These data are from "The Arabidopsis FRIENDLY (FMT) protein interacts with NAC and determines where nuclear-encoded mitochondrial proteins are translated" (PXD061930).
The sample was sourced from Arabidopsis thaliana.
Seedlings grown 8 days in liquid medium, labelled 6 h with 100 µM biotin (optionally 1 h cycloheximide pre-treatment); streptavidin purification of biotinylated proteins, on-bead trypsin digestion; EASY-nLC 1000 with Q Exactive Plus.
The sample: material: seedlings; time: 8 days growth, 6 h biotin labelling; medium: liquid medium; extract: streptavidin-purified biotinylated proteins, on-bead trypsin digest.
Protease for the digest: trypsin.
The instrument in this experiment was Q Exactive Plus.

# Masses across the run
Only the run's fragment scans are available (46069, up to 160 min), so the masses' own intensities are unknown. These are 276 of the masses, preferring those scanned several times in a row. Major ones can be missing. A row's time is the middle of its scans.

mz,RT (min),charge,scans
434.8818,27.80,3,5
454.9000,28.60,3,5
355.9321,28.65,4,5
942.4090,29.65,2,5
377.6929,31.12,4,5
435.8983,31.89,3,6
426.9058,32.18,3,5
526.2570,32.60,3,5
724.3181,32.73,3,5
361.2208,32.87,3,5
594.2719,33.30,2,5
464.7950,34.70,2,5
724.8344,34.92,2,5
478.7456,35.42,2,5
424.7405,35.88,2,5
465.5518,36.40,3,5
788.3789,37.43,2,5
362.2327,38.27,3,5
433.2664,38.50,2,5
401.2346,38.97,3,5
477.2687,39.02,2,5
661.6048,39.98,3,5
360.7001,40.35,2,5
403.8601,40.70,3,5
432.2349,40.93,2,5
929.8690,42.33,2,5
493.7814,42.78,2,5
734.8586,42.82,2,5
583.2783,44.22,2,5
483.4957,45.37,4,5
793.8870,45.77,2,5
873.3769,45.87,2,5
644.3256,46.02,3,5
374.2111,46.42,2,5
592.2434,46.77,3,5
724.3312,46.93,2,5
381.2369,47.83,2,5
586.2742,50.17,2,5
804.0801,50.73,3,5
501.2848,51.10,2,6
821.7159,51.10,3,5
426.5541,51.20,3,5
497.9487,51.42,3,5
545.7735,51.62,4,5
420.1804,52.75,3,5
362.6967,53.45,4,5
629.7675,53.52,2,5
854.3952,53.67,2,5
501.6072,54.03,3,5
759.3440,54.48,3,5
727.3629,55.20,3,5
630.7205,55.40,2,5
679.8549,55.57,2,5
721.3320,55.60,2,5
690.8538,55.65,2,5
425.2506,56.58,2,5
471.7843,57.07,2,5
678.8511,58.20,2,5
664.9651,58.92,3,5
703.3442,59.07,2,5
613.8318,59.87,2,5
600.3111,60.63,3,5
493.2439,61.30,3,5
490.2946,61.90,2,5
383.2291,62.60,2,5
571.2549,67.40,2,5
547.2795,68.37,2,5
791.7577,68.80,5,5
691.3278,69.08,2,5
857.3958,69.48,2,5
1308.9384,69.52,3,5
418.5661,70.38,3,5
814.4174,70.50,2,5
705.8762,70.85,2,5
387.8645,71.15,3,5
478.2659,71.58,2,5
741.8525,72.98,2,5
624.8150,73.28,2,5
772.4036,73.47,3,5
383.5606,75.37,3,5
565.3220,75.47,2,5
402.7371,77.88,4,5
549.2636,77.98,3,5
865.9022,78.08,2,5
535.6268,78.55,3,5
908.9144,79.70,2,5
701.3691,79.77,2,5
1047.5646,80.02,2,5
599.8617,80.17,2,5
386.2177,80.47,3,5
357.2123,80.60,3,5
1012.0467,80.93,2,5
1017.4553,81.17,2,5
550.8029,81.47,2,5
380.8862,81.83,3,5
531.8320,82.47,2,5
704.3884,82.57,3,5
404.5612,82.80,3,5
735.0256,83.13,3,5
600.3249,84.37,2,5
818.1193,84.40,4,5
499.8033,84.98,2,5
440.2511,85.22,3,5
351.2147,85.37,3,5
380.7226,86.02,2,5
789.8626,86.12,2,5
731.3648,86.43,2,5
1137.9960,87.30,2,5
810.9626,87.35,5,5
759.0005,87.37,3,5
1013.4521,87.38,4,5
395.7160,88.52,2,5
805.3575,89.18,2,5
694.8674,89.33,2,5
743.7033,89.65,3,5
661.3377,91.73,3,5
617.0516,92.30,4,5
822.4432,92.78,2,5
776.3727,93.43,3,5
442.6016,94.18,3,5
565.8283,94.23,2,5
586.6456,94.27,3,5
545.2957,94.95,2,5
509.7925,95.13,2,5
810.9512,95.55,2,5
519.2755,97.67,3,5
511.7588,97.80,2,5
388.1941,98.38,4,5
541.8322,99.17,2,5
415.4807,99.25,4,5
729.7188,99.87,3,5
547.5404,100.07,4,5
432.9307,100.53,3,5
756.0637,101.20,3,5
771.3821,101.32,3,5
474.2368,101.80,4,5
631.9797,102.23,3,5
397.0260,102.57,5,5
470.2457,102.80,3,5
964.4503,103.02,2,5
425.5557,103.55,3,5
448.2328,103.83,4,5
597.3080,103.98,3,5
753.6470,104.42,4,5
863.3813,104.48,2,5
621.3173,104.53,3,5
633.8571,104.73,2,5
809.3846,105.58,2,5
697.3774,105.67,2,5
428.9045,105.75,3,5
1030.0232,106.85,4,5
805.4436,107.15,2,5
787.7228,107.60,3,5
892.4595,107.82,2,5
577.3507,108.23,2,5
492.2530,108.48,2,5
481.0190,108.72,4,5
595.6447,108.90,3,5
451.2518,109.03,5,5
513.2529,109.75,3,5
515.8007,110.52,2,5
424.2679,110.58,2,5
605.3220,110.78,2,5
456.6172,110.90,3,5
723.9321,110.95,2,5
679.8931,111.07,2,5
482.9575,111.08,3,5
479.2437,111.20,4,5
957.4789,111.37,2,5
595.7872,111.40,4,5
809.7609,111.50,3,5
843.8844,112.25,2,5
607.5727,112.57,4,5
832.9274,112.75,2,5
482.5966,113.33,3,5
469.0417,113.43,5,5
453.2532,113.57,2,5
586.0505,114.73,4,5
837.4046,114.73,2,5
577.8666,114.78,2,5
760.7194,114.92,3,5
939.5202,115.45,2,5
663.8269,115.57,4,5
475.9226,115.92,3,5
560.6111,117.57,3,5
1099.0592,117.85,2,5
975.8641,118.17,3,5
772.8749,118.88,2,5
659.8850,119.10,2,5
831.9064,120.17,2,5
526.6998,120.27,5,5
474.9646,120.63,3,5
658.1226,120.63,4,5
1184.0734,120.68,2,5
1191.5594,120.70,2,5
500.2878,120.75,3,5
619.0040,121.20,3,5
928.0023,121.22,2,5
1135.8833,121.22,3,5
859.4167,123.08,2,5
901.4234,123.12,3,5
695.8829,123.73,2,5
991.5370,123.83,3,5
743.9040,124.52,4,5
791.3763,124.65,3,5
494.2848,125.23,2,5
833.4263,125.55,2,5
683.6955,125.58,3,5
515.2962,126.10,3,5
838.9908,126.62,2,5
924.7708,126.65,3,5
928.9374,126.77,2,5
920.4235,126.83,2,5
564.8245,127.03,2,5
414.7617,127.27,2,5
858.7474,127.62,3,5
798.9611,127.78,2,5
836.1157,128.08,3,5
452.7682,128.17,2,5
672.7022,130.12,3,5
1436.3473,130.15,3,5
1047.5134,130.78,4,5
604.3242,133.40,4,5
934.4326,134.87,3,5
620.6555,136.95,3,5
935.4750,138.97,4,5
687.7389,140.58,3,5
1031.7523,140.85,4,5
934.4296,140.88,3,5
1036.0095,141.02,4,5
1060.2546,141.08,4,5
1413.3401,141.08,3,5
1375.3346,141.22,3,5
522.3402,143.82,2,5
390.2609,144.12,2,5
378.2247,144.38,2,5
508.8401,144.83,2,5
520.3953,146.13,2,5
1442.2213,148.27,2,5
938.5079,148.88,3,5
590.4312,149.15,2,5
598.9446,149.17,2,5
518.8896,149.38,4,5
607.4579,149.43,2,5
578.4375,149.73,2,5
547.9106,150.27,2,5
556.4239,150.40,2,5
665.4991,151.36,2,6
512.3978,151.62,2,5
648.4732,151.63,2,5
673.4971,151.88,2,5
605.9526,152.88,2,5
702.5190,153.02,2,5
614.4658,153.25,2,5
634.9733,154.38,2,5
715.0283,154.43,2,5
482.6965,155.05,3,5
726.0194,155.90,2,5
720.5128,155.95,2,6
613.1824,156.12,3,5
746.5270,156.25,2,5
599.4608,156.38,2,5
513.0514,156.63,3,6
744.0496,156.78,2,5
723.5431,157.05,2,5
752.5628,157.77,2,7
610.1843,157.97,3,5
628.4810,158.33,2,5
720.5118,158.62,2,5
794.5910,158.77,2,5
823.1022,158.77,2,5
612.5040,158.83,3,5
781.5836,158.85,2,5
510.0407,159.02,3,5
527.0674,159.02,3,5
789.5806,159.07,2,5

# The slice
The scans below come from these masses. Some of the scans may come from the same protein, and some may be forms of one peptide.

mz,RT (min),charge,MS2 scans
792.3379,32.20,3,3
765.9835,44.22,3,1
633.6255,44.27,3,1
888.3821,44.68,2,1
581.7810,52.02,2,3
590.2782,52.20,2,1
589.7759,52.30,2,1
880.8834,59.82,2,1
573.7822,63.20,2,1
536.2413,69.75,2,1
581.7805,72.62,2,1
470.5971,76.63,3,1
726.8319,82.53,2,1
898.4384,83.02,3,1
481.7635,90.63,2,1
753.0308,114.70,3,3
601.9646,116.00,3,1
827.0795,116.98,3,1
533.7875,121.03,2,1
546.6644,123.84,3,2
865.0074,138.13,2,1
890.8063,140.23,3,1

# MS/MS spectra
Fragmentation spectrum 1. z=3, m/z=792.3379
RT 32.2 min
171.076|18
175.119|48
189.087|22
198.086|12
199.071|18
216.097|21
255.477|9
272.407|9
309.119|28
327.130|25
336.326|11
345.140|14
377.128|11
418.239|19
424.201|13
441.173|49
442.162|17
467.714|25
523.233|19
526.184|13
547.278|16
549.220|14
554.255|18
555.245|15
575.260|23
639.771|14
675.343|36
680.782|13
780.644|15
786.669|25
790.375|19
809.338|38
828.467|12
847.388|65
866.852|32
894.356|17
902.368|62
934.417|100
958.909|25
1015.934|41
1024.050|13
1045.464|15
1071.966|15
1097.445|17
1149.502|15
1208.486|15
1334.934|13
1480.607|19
Ions assigned: 175.119 -> y1, 418.239 -> y3, 547.278 -> y4, 675.343 -> y5, 790.375 -> y6, 847.388 -> y7, 424.201 -> y7++, 934.417 -> y8, 467.714 -> y8++, 1149.502 -> y10, 575.260 -> y10++, 639.771 -> y11++, 1480.607 -> y13, 809.338 -> y14++, 866.852 -> y15++, 902.368 -> y16++, 958.909 -> y17++, 1015.934 -> y18++, 345.140 -> b3, 1097.445 -> b10, 549.220 -> b10++, 1045.464 -> y9-NH3, 523.233 -> y9-NH3++, 199.071 -> b2-H2O, 327.130 -> b3-H2O, 441.173 -> b4-H2O, 442.162 -> b4-NH3, 554.255 -> b5-H2O, 555.245 -> b5-NH3, 1208.486 -> b11-H2O, 189.087 -> a2, 786.669 -> precursor-NH3+++, 198.086 -> int(SQ-H2O), 216.097 -> int(SQ)
Proposed peptide: ESQNLADHSDESQSGDQEKDR, probability 99%

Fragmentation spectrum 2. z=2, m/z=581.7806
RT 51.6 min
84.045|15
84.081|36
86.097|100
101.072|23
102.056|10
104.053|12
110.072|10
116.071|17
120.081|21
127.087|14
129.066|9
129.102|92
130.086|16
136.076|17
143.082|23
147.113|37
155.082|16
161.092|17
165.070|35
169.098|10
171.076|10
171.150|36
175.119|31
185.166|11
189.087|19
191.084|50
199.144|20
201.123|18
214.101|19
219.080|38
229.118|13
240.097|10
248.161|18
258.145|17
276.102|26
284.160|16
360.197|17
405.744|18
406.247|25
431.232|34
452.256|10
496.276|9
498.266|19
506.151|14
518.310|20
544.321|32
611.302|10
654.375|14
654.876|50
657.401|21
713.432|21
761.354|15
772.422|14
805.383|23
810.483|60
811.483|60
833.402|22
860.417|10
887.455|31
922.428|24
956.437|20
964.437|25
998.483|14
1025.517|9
Ions assigned: 175.119 -> y1, 360.197 -> y3, 431.232 -> y4, 544.321 -> y5, 657.401 -> y6, 772.422 -> y7, 887.455 -> y8, 276.102 -> b2, 506.151 -> b4, 998.483 -> y9-NH3, 84.045 -> immonium Q-NH3, 86.097 -> immonium L/I, 101.072 -> immonium Q, 104.053 -> immonium M
Proposed peptide: M(ox)QDDIIAANR, probability 99%

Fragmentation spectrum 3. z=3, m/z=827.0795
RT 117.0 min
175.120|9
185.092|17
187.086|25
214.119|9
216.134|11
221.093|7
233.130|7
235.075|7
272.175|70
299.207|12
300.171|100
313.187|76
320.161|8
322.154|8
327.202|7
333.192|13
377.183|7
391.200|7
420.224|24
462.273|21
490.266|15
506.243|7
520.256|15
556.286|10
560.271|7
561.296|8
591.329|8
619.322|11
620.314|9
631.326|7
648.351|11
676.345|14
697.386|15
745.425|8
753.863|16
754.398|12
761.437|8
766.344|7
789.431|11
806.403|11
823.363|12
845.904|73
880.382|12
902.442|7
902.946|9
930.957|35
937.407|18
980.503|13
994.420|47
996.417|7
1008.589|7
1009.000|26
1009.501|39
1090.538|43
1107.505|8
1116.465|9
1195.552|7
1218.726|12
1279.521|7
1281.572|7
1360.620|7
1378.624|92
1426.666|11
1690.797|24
Ions assigned: 333.192 -> y2, 420.224 -> y3, 766.344 -> y7, 823.363 -> y8, 880.382 -> y9, 937.407 -> y10, 994.420 -> y11, 1107.505 -> y12, 1281.572 -> y14, 1378.624 -> y15, 753.863 -> y16++, 1690.797 -> y18, 845.904 -> y18++, 902.442 -> y19++, 930.957 -> y20++, 980.503 -> y21++, 1009.000 -> y22++, 1090.538 -> y23++, 300.171 -> b2, 520.256 -> b4, 619.322 -> b5, 676.345 -> b6, 789.431 -> b7, 1360.620 -> y15-H2O, 591.329 -> b11-NH3++, 272.175 -> a2, 648.351 -> a6, 761.437 -> a7, 185.092 -> int(PS), 214.119 -> int(GVG), 216.134 -> int(SK), 221.093 -> int(YG), 313.187 -> int(PSK), 320.161 -> int(YGV), 327.202 -> int(GVGL), 377.183 -> int(YGVG), 506.243 -> int(WYGV), 902.946 -> y19++ isotope, 1009.501 -> y22++ isotope
Proposed peptide: LWYGVGLPSKPSSLGGGGSGSDSWK, probability 99%

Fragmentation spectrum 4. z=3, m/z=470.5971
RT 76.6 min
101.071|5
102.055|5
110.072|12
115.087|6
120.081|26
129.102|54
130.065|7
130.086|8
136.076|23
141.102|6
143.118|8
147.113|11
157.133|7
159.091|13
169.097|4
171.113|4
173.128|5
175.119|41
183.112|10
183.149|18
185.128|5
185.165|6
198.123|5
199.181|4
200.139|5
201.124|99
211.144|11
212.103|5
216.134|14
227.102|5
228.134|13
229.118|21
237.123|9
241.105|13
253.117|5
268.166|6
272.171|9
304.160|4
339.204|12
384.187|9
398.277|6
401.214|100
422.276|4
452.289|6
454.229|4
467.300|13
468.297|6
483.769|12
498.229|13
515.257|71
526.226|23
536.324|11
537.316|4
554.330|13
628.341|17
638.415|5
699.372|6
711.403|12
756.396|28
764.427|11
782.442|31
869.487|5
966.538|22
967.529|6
Ions assigned: 175.119 -> y1, 304.160 -> y2, 401.214 -> y3, 515.257 -> y4, 628.341 -> y5, 699.372 -> y6, 756.396 -> y7, 869.487 -> y8, 966.538 -> y9, 483.769 -> y9++, 229.118 -> b2, 711.403 -> b7, 782.442 -> b8, 384.187 -> y3-NH3, 498.229 -> y4-NH3, 764.427 -> b8-H2O, 201.124 -> a2, 143.118 -> int(IG-CO), 157.133 -> int(AL-CO), 171.113 -> int(IG), 183.149 -> int(PI-CO), 185.128 -> int(AL), 198.123 -> int(SK-H2O), 200.139 -> int(LN-CO), 211.144 -> int(PI), 212.103 -> int(NP), 216.134 -> int(SK), 227.102 -> int(PE), 228.134 -> int(LN), 268.166 -> int(PIG), 339.204 -> int(PIGA), 452.289 -> int(PIGAL), 454.229 -> int(LNPE), 102.055 -> immonium E
Proposed peptide: DLSKPIGALNPER, probability 99%

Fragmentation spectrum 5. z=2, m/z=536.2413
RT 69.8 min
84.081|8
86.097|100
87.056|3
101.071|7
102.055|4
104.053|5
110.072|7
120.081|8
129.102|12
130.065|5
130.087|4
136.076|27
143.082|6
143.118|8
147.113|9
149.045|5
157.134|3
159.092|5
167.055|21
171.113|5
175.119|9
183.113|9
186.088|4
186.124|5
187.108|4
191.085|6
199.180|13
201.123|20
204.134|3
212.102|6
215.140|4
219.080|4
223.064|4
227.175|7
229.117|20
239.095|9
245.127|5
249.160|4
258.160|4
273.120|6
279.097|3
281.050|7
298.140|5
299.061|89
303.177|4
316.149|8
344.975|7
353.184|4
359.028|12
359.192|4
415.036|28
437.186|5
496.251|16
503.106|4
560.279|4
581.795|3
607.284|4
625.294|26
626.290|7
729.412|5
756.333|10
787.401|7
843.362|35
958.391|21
Ions assigned: 175.119 -> y1, 496.251 -> y4, 625.294 -> y5, 756.333 -> y6, 843.362 -> y7, 958.391 -> y8, 229.117 -> b2, 316.149 -> b3, 245.127 -> y2-NH3, 607.284 -> y5-H2O, 298.140 -> b3-H2O, 201.123 -> a2, 191.085 -> int(SM-CO), 219.080 -> int(SM), 86.097 -> immonium L/I, 102.055 -> immonium E, 104.053 -> immonium M, 120.081 -> immonium F
Proposed peptide: LDSMESFSR, probability 99%

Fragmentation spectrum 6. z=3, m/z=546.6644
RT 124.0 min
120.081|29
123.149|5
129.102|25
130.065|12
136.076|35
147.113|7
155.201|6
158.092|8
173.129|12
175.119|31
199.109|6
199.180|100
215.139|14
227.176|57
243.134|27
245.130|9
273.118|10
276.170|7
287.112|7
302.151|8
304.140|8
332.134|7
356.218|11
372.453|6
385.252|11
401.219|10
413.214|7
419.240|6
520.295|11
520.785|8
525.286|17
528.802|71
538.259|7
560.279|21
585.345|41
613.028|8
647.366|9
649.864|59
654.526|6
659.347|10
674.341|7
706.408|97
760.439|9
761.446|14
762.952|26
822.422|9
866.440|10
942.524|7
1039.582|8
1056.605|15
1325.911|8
Ions assigned: 175.119 -> y1, 385.252 -> y3, 1056.605 -> y9, 528.802 -> y9++, 585.345 -> y10++, 649.864 -> y11++, 706.408 -> y12++, 762.952 -> y13++, 227.176 -> b2, 158.092 -> y1-NH3, 942.524 -> y8-NH3, 1039.582 -> y9-NH3, 520.295 -> y9-NH3++, 199.180 -> a2, 199.109 -> int(PT), 215.139 -> int(LE-CO), 243.134 -> int(LE), 356.218 -> int(LLE)
Proposed peptide: ILLELPTSMVRPLR, probability 99%

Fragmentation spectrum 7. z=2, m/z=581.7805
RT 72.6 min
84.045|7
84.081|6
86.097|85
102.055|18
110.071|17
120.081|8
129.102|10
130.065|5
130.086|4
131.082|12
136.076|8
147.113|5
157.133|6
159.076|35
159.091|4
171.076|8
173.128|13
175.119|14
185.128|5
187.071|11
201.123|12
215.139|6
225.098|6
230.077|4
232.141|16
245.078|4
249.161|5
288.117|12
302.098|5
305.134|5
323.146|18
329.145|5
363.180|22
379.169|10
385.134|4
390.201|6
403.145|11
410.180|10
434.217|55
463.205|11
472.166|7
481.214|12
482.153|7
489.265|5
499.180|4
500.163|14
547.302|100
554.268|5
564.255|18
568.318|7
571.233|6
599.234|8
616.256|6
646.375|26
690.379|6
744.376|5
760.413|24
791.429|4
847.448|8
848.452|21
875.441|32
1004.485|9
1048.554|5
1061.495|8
Ions assigned: 175.119 -> y1, 232.141 -> y2, 363.180 -> y3, 434.217 -> y4, 547.302 -> y5, 646.375 -> y6, 760.413 -> y7, 875.441 -> y8, 1004.485 -> y9, 1061.495 -> y10, 159.076 -> b2, 288.117 -> b3, 403.145 -> b4, 616.256 -> b6, 385.134 -> b4-H2O, 499.180 -> b5-H2O, 500.163 -> b5-NH3, 599.234 -> b6-NH3, 131.082 -> a2, 157.133 -> int(LA-CO), 185.128 -> int(LA), 187.071 -> int(GE), 230.077 -> int(DN), 245.078 -> int(ED), 302.098 -> int(GED), 329.145 -> int(DNV), 84.045 -> immonium E-H2O, 86.097 -> immonium L/I, 102.055 -> immonium E
Proposed peptide: TGEDNVLAMGR, probability 99%

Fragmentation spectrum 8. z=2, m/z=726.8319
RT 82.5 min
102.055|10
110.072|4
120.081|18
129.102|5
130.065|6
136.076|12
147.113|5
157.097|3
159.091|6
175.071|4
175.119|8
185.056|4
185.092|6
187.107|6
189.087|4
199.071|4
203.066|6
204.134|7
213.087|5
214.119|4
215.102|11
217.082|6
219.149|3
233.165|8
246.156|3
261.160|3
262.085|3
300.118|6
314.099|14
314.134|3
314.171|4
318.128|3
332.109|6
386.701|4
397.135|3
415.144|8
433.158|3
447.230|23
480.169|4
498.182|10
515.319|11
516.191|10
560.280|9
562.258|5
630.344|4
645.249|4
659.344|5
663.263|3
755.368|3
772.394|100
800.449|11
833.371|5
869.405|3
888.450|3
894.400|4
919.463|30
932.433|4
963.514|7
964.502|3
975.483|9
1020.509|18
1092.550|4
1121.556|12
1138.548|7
Ions assigned: 175.119 -> y1, 447.230 -> y4, 562.258 -> y5, 772.394 -> y7, 386.701 -> y7++, 919.463 -> y8, 1020.509 -> y9, 1121.556 -> y10, 203.066 -> b2, 332.109 -> b3, 433.158 -> b4, 755.368 -> y7-NH3, 185.056 -> b2-H2O, 314.099 -> b3-H2O, 415.144 -> b4-H2O, 516.191 -> b5-H2O, 663.263 -> b6-H2O, 175.071 -> a2, 189.087 -> int(SE-CO), 199.071 -> int(SE-H2O), 217.082 -> int(SE), 300.118 -> int(SET-H2O), 318.128 -> int(SET), 102.055 -> immonium E, 120.081 -> immonium F
Proposed peptide: DSETTFPLDGNTR, probability 99%

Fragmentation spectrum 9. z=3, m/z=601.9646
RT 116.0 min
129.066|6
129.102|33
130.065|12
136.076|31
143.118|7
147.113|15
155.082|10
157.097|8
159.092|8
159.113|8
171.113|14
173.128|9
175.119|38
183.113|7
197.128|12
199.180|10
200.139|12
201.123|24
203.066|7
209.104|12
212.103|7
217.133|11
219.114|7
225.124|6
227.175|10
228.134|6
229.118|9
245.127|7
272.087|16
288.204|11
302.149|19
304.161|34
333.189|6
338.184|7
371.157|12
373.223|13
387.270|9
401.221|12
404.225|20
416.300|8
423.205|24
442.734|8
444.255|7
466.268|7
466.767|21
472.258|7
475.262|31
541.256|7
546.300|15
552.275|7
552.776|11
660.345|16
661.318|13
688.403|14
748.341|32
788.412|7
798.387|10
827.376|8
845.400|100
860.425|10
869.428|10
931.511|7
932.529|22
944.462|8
Ions assigned: 175.119 -> y1, 304.161 -> y2, 661.318 -> y5, 748.341 -> y6, 845.400 -> y7, 423.205 -> y7++, 944.462 -> y8, 203.066 -> b2, 860.425 -> b9, 827.376 -> y7-H2O, 272.087 -> b3-H2O, 371.157 -> b4-H2O, 541.256 -> b6-H2O, 302.149 -> int(PGF), 401.221 -> int(PGFV)
Proposed peptide: DSSVVAPGFVPSELDER, probability 90%

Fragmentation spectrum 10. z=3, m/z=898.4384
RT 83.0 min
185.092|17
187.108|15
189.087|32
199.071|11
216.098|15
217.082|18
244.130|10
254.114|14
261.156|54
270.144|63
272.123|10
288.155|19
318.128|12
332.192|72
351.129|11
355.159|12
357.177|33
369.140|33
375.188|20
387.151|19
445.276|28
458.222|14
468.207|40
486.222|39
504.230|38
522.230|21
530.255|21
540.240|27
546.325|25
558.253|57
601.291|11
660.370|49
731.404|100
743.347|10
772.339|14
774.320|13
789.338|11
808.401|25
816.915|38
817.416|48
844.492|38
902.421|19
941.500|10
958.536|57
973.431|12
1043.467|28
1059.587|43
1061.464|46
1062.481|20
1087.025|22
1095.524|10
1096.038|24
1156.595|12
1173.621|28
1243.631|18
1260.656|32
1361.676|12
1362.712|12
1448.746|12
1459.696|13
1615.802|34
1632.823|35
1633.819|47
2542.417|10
Ions assigned: 261.156 -> y2, 332.192 -> y3, 445.276 -> y4, 546.325 -> y5, 660.370 -> y6, 731.404 -> y7, 844.492 -> y8, 958.536 -> y9, 1059.587 -> y10, 1173.621 -> y11, 1260.656 -> y12, 1448.746 -> y14, 1632.823 -> y16, 816.915 -> y16++, 1095.524 -> y23++, 189.087 -> b2, 288.155 -> b3, 375.188 -> b4, 504.230 -> b5, 601.291 -> b6, 1061.464 -> b12, 244.130 -> y2-NH3, 941.500 -> y9-NH3, 1156.595 -> y11-NH3, 1243.631 -> y12-NH3, 1615.802 -> y16-NH3, 808.401 -> y16-NH3++, 1087.025 -> y23-NH3++, 270.144 -> b3-H2O, 357.177 -> b4-H2O, 486.222 -> b5-H2O, 1043.467 -> b12-H2O, 185.092 -> int(PS), 187.108 -> int(SV), 199.071 -> int(SE-H2O), 216.098 -> int(NT), 217.082 -> int(SE), 254.114 -> int(PSS-H2O), 272.123 -> int(PSS), 817.416 -> y16++ isotope, 1633.819 -> y16 isotope
Proposed peptide: TSVSEPSTGSGAPSSTSNTNLANTLANK, probability 90%

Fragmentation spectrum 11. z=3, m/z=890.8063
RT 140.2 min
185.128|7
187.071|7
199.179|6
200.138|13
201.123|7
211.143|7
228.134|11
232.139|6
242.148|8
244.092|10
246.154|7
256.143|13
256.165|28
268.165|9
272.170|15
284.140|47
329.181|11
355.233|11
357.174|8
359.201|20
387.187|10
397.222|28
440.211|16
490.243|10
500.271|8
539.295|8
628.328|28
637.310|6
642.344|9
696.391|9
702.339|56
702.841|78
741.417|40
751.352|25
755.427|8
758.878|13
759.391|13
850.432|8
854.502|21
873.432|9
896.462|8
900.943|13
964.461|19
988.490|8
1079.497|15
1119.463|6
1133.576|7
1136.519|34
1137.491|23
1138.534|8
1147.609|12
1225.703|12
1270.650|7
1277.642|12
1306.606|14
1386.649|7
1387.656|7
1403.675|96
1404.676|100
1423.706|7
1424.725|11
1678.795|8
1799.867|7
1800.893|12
Ions assigned: 272.170 -> y2, 359.201 -> y3, 490.243 -> y4, 637.310 -> y5, 751.352 -> y6, 850.432 -> y7, 964.461 -> y8, 1079.497 -> y9, 1136.519 -> y10, 1306.606 -> y12, 1403.675 -> y13, 702.339 -> y13++, 758.878 -> y14++, 256.165 -> b3, 355.233 -> b4, 628.328 -> b7, 741.417 -> b8, 854.502 -> b9, 1386.649 -> y13-NH3, 185.128 -> int(AI), 187.071 -> int(GE), 211.143 -> int(IP), 228.134 -> int(GLG), 268.165 -> int(LPG), 387.187 -> int(SGEL), 440.211 -> int(PGLGD), 702.841 -> y13++ isotope, 1387.656 -> y13-NH3 isotope, 1404.676 -> y13 isotope
Proposed peptide: AAIVSGELIPW(ox)LPGLGDNVNFMSPR selected as M+1, probability 55%; anything else, probability 45%

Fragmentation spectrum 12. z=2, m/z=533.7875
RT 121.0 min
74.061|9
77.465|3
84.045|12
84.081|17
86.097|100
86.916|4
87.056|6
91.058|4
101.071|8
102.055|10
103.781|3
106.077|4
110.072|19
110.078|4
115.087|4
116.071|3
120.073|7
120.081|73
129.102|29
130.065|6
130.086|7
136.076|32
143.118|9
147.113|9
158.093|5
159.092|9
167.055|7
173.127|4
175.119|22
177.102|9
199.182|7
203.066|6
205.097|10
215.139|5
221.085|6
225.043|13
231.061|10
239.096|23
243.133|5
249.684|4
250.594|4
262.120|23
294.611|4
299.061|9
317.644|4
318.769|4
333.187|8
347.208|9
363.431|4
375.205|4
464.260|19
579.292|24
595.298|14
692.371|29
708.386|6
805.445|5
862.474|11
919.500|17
Ions assigned: 175.119 -> y1, 464.260 -> y4, 579.292 -> y5, 692.371 -> y6, 805.445 -> y7, 862.474 -> y8, 919.500 -> y9, 205.097 -> b2, 262.120 -> b3, 375.205 -> b4, 158.093 -> y1-NH3, 177.102 -> a2, 347.208 -> a4, 86.097 -> immonium L/I, 120.081 -> immonium F
Proposed peptide: FGGLLDFAAR, probability 99%

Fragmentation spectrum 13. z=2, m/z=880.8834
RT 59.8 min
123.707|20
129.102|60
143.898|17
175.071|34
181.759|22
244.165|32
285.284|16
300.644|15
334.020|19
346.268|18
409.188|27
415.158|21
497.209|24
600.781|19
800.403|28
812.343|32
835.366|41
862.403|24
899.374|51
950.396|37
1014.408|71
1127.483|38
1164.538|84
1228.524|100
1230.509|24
Ions assigned: 409.188 -> y3, 812.343 -> y7, 899.374 -> y8, 1014.408 -> y9, 1127.483 -> y10, 1228.524 -> y11, 175.071 -> b2, 1164.538 -> y11-CH4SO, 415.158 -> b5-H2O
Proposed peptide: SSGNSVTLDSGSQMSM(ox)R selected as M+1, probability 85%; SSGNSVTLDSGSQM(ox)SMR selected as M+1, probability 5%
These differ only in where the modification sits.

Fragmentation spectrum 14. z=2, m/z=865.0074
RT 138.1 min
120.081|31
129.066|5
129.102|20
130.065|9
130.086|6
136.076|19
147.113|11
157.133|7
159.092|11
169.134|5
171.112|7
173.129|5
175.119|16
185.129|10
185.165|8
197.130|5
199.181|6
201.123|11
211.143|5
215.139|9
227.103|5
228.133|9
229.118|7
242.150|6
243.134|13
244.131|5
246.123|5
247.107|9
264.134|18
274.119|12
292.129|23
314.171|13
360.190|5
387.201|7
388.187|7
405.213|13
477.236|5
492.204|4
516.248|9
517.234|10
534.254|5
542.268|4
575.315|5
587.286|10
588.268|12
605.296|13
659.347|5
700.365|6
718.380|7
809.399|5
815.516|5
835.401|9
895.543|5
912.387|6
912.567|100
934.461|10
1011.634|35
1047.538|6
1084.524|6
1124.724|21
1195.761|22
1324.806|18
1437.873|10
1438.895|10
Ions assigned: 175.119 -> y1, 815.516 -> y7, 912.567 -> y8, 1011.634 -> y9, 1124.724 -> y10, 1195.761 -> y11, 1324.806 -> y12, 1437.873 -> y13, 292.129 -> b2, 405.213 -> b3, 534.254 -> b4, 605.296 -> b5, 718.380 -> b6, 895.543 -> y8-NH3, 274.119 -> b2-H2O, 387.201 -> b3-H2O, 388.187 -> b3-NH3, 516.248 -> b4-H2O, 517.234 -> b4-NH3, 587.286 -> b5-H2O, 588.268 -> b5-NH3, 700.365 -> b6-H2O, 264.134 -> a2, 157.133 -> int(AI-CO), 169.134 -> int(VP-CO), 171.112 -> int(AV), 185.129 -> int(AI), 197.130 -> int(VP), 215.139 -> int(IE-CO), 243.134 -> int(IE), 314.171 -> int(IEA), 477.236 -> int(YIEA), 120.081 -> immonium F, 136.076 -> immonium Y
Proposed peptide: QYIEAIVPPFIAVLR, probability 99%

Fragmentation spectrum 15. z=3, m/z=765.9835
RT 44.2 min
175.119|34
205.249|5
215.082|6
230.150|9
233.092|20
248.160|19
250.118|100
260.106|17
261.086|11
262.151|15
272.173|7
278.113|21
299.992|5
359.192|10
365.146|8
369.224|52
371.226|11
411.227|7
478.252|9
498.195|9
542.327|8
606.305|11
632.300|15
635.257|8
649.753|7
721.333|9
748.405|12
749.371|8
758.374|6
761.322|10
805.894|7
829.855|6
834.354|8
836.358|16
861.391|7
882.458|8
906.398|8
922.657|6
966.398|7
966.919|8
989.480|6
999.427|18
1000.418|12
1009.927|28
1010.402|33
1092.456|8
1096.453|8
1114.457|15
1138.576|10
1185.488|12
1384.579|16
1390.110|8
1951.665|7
Ions assigned: 248.160 -> y2, 478.252 -> y4, 606.305 -> y5, 721.333 -> y6, 836.358 -> y7, 999.427 -> y8, 1114.457 -> y9, 1185.488 -> y10, 1384.579 -> y13, 761.322 -> y14++, 829.855 -> y15++, 966.398 -> y18++, 1009.927 -> y19++, 278.113 -> b2, 365.146 -> b3, 230.150 -> y2-H2O, 359.192 -> y3-H2O, 1096.453 -> y9-H2O, 260.106 -> b2-H2O, 261.086 -> b2-NH3, 250.118 -> a2
Proposed peptide: NYSGTDHHGAAADYDDQTETK, probability 99%

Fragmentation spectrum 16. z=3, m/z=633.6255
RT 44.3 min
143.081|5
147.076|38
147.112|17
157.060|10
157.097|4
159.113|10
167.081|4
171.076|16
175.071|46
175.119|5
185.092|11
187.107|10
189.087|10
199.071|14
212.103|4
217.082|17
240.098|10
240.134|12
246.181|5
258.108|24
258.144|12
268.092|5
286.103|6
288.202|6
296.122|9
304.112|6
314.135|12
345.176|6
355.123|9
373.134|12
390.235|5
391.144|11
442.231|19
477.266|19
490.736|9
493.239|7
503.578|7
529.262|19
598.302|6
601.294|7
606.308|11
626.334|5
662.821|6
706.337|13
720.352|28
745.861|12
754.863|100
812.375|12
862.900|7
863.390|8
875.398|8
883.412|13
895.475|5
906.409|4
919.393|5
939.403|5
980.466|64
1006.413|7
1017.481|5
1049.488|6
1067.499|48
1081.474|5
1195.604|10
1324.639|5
Ions assigned: 147.112 -> y1, 246.181 -> y2, 390.235 -> y4, 477.266 -> y5, 606.308 -> y6, 720.352 -> y7, 883.412 -> y8, 980.466 -> y9, 490.736 -> y9++, 1067.499 -> y10, 598.302 -> y11++, 1324.639 -> y12, 662.821 -> y12++, 706.337 -> y13++, 754.863 -> y14++, 812.375 -> y15++, 862.900 -> y16++, 906.409 -> y17++, 175.071 -> b2, 391.144 -> b4, 919.393 -> b9, 187.107 -> y4-NH3++, 1049.488 -> y10-H2O, 745.861 -> y14-H2O++, 157.060 -> b2-H2O, 258.108 -> b3-H2O, 373.134 -> b4-H2O, 147.076 -> a2, 157.097 -> int(PS-CO), 167.081 -> int(PS-H2O), 171.076 -> int(ST-H2O), 185.092 -> int(PS), 189.087 -> int(ST), 199.071 -> int(TD-H2O), 217.082 -> int(TD), 240.134 -> int(EK-H2O), 258.144 -> int(EK), 286.103 -> int(STD-H2O), 296.122 -> int(TDP-H2O), 304.112 -> int(STD), 314.135 -> int(TDP), 345.176 -> int(SEK), 442.231 -> int(PSEK), 529.262 -> int(PSEKS)
Proposed peptide: SSTDPSEKSPYNESGSVK, probability 99%

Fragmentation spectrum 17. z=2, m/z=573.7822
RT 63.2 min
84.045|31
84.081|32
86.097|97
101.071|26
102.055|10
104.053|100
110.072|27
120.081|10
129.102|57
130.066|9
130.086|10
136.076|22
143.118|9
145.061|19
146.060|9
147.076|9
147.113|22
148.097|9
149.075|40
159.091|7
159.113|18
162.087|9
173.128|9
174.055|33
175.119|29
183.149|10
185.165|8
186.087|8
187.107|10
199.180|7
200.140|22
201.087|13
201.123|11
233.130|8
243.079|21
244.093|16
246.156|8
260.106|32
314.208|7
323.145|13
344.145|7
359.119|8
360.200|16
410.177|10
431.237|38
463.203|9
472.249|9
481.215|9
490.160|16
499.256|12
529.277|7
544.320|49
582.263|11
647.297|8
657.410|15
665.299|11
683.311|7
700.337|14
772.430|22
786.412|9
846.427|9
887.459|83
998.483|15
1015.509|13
Against scan 2, this peptide measures about 16.00 Da lighter. Recurring here: that scan's y1, y3, y4, y5, y6, y7 and y8. Moved by the same mass: scan 2's b2 to 260.106, b4 to 490.160.
Ions assigned: 175.119 -> y1, 360.200 -> y3, 431.237 -> y4, 544.320 -> y5, 657.410 -> y6, 772.430 -> y7, 887.459 -> y8, 1015.509 -> y9, 260.106 -> b2, 490.160 -> b4, 998.483 -> y9-NH3, 499.256 -> y9-H2O++, 243.079 -> b2-NH3, 186.087 -> int(AN), 244.093 -> int(QD), 344.145 -> int(DDI), 359.119 -> int(QDD), 84.045 -> immonium Q-NH3, 86.097 -> immonium L/I, 101.071 -> immonium Q, 104.053 -> immonium M
Proposed peptide: MQDDIIAANR, probability 99%

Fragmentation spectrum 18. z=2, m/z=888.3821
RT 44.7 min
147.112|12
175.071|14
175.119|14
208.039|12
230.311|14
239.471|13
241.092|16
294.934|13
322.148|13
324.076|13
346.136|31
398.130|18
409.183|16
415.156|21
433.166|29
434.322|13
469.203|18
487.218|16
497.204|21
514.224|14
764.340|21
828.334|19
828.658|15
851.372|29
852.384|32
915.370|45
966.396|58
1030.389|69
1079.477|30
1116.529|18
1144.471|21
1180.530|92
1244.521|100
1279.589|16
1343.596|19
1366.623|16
Ions assigned: 175.119 -> y1, 322.148 -> y2, 409.183 -> y3, 828.334 -> y7, 915.370 -> y8, 1030.389 -> y9, 1244.521 -> y11, 1343.596 -> y12, 175.071 -> b2, 346.136 -> b4, 433.166 -> b5, 764.340 -> y7-CH4SO, 851.372 -> y8-CH4SO, 966.396 -> y9-CH4SO, 1079.477 -> y10-CH4SO, 1180.530 -> y11-CH4SO, 1279.589 -> y12-CH4SO, 1366.623 -> y13-CH4SO, 415.156 -> b5-H2O, 514.224 -> b6-H2O
Proposed peptide: SSGNSVTLDSGSQM(ox)SM(ox)R, probability 99%

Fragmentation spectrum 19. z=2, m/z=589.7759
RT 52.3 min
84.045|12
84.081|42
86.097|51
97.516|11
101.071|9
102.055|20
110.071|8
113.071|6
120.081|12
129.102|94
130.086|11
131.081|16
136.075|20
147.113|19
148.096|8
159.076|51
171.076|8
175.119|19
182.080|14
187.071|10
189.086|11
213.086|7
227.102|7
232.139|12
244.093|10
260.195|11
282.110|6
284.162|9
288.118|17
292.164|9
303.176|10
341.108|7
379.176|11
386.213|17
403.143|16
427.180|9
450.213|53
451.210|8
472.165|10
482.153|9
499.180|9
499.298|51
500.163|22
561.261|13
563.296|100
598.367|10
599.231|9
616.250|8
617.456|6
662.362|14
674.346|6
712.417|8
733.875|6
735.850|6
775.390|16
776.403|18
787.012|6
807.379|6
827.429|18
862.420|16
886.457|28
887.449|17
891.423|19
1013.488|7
Against scan 7, the neutral mass is about 15.99 Da heavier. Shared peaks include that scan's b2, b3, b4, b6, y1 and y2. Shifted by that mass: that scan's y3 to 379.176, y4 to 450.213, y5 to 563.296, y6 to 662.362, y7 to 776.403.
Ions assigned: 175.119 -> y1, 232.139 -> y2, 379.176 -> y3, 450.213 -> y4, 563.296 -> y5, 662.362 -> y6, 776.403 -> y7, 891.423 -> y8, 159.076 -> b2, 288.118 -> b3, 403.143 -> b4, 616.250 -> b6, 386.213 -> y4-CH4SO, 499.298 -> y5-CH4SO, 598.367 -> y6-CH4SO, 827.429 -> y8-CH4SO, 499.180 -> b5-H2O, 500.163 -> b5-NH3, 599.231 -> b6-NH3, 131.081 -> a2, 187.071 -> int(GE), 84.045 -> immonium E-H2O, 86.097 -> immonium L/I, 102.055 -> immonium E
Proposed peptide: TGEDNVLAM(ox)GR, probability 99%

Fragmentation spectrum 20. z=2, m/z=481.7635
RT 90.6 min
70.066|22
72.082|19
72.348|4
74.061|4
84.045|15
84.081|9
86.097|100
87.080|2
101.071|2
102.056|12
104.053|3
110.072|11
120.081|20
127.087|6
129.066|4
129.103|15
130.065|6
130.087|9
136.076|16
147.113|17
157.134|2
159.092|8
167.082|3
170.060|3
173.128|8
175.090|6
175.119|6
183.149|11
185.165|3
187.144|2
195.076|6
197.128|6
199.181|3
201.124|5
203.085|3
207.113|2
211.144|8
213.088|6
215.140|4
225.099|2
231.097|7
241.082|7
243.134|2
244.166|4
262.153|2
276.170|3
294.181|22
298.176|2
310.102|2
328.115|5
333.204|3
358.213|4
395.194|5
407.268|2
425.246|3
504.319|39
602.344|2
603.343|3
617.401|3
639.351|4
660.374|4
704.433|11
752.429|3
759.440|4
Ions assigned: 147.113 -> y1, 294.181 -> y2, 407.268 -> y3, 504.319 -> y4, 617.401 -> y5, 704.433 -> y6, 129.103 -> y1-H2O, 130.087 -> y1-NH3, 276.170 -> y2-H2O, 241.082 -> b2-H2O, 328.115 -> b3-H2O, 102.056 -> a1, 231.097 -> a2, 173.128 -> int(SL-CO), 183.149 -> int(LP-CO), 201.124 -> int(SL), 211.144 -> int(LP), 298.176 -> int(SLP), 358.213 -> int(PIF), 70.066 -> immonium P, 84.045 -> immonium E-H2O, 84.081 -> immonium K-NH3, 86.097 -> immonium L/I, 120.081 -> immonium F
Proposed peptide: EESLPIFK, probability 99%

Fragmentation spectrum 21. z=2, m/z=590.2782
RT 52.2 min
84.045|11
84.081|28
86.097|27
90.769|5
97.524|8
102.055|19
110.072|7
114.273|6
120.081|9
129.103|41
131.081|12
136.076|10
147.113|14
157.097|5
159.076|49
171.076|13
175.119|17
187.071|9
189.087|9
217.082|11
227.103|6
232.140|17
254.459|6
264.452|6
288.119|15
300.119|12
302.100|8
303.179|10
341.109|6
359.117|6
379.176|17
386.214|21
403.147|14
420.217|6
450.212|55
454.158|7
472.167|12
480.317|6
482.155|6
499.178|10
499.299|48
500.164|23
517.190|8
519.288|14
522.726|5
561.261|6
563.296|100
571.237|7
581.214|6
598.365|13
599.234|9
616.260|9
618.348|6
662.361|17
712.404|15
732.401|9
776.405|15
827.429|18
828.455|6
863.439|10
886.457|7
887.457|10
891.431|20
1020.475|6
Ions assigned: 175.119 -> y1, 232.140 -> y2, 379.176 -> y3, 450.212 -> y4, 563.296 -> y5, 662.361 -> y6, 776.405 -> y7, 891.431 -> y8, 1020.475 -> y9, 159.076 -> b2, 288.119 -> b3, 403.147 -> b4, 517.190 -> b5, 616.260 -> b6, 386.214 -> y4-CH4SO, 499.299 -> y5-CH4SO, 598.365 -> y6-CH4SO, 499.178 -> b5-H2O, 500.164 -> b5-NH3, 599.234 -> b6-NH3, 131.081 -> a2, 187.071 -> int(GE), 302.100 -> int(GED), 341.109 -> int(EDN-H2O), 359.117 -> int(EDN), 84.045 -> immonium E-H2O, 86.097 -> immonium L/I, 102.055 -> immonium E
Proposed peptide: TGEDNVLAM(ox)GR selected as M+1, probability 99%

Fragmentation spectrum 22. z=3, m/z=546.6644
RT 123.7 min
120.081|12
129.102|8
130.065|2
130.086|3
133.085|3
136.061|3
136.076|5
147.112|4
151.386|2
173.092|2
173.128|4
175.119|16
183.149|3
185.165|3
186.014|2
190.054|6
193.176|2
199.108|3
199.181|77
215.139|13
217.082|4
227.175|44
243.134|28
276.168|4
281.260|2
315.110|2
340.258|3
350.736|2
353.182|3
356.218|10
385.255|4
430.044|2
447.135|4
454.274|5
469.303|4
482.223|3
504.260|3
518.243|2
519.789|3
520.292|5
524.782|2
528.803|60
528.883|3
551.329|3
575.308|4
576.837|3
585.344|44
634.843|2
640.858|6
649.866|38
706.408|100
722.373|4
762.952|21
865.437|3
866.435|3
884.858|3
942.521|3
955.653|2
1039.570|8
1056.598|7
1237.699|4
Same precursor as scan 6 and at about the same time. Shared peaks include that scan's y1, y3, y9, y9++, y10++, y11++, y12++ and y13++.
Ions assigned: 175.119 -> y1, 385.255 -> y3, 1056.598 -> y9, 528.803 -> y9++, 585.344 -> y10++, 649.866 -> y11++, 706.408 -> y12++, 762.952 -> y13++, 227.175 -> b2, 340.258 -> b3, 469.303 -> b4, 942.521 -> y8-NH3, 1039.570 -> y9-NH3, 520.292 -> y9-NH3++, 576.837 -> y10-NH3++, 640.858 -> y11-H2O++, 199.181 -> a2, 199.108 -> int(PT), 215.139 -> int(LE-CO), 243.134 -> int(LE), 356.218 -> int(LLE)
Proposed peptide: ILLELPTSMVRPLR, probability 99%

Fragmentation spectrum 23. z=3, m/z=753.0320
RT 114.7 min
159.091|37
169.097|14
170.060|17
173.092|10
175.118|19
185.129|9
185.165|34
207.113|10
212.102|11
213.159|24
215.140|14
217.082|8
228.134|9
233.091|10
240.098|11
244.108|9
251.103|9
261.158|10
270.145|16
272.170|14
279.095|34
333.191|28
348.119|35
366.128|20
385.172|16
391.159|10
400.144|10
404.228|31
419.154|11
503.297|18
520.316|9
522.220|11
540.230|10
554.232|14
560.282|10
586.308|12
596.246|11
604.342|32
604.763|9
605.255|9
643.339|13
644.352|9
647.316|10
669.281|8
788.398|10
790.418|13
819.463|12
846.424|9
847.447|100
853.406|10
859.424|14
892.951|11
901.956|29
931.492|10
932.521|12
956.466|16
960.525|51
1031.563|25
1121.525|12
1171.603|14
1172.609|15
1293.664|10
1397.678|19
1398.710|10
Ions assigned: none made
Proposed peptide: no peptide assigned

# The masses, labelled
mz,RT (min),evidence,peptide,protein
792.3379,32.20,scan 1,ESQNLADHSDESQSGDQEKDR,BCHC2
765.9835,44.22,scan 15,NYSGTDHHGAAADYDDQTETK,BCHC2
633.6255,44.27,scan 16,SSTDPSEKSPYNESGSVK,BCHC2
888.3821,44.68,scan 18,SSGNSVTLDSGSQM(ox)SM(ox)R,BCHC2
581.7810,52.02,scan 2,M(ox)QDDIIAANR,BCHC2
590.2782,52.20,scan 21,TGEDNVLAM(ox)GR selected as M+1,BCHC2
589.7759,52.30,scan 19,TGEDNVLAM(ox)GR,BCHC2
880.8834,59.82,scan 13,SSGNSVTLDSGSQMSM(ox)R selected as M+1 (site uncertain),BCHC2
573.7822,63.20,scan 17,MQDDIIAANR,BCHC2
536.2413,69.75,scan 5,LDSMESFSR,BCHC2
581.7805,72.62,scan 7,TGEDNVLAMGR,BCHC2
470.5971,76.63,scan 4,DLSKPIGALNPER,BCHC2
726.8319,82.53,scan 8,DSETTFPLDGNTR,BCHC2
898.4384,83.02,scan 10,TSVSEPSTGSGAPSSTSNTNLANTLANK,BCHC2
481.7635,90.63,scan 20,EESLPIFK,BCHC2 (or a close relative)
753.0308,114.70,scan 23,not assigned,-
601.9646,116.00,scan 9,DSSVVAPGFVPSELDER,BCHC2
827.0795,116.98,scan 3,LWYGVGLPSKPSSLGGGGSGSDSWK,BCHC2
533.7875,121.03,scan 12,FGGLLDFAAR,BCHC2
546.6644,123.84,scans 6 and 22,ILLELPTSMVRPLR,BCHC2
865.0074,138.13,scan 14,QYIEAIVPPFIAVLR,BCHC2
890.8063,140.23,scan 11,AAIVSGELIPW(ox)LPGLGDNVNFMSPR selected as M+1 (uncertain),"BCHC2, if the peptide is right"

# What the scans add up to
- Scans 1, 2, 3, 4, 5, 6, 7, 8, 9, 10, 12, 13, 14, 15, 16, 17, 18, 19, 20, 21 and 22: 16 peptides of BEACH domain-containing protein C2 (BCHC2, F4IG73). These scans cover residues 854-866, 1014-1024, 1029-1046, 1366-1373, 1377-1386, 1549-1573, 1668-1684, 1736-1750, 1974-1983, 2022-2030, 2038-2058, 2139-2169, 2190-2210, 2343-2355 and 2760-2787 of its 3001 residues. 1 of the peptides could also come from a close relative. Scan 11 may belong here too.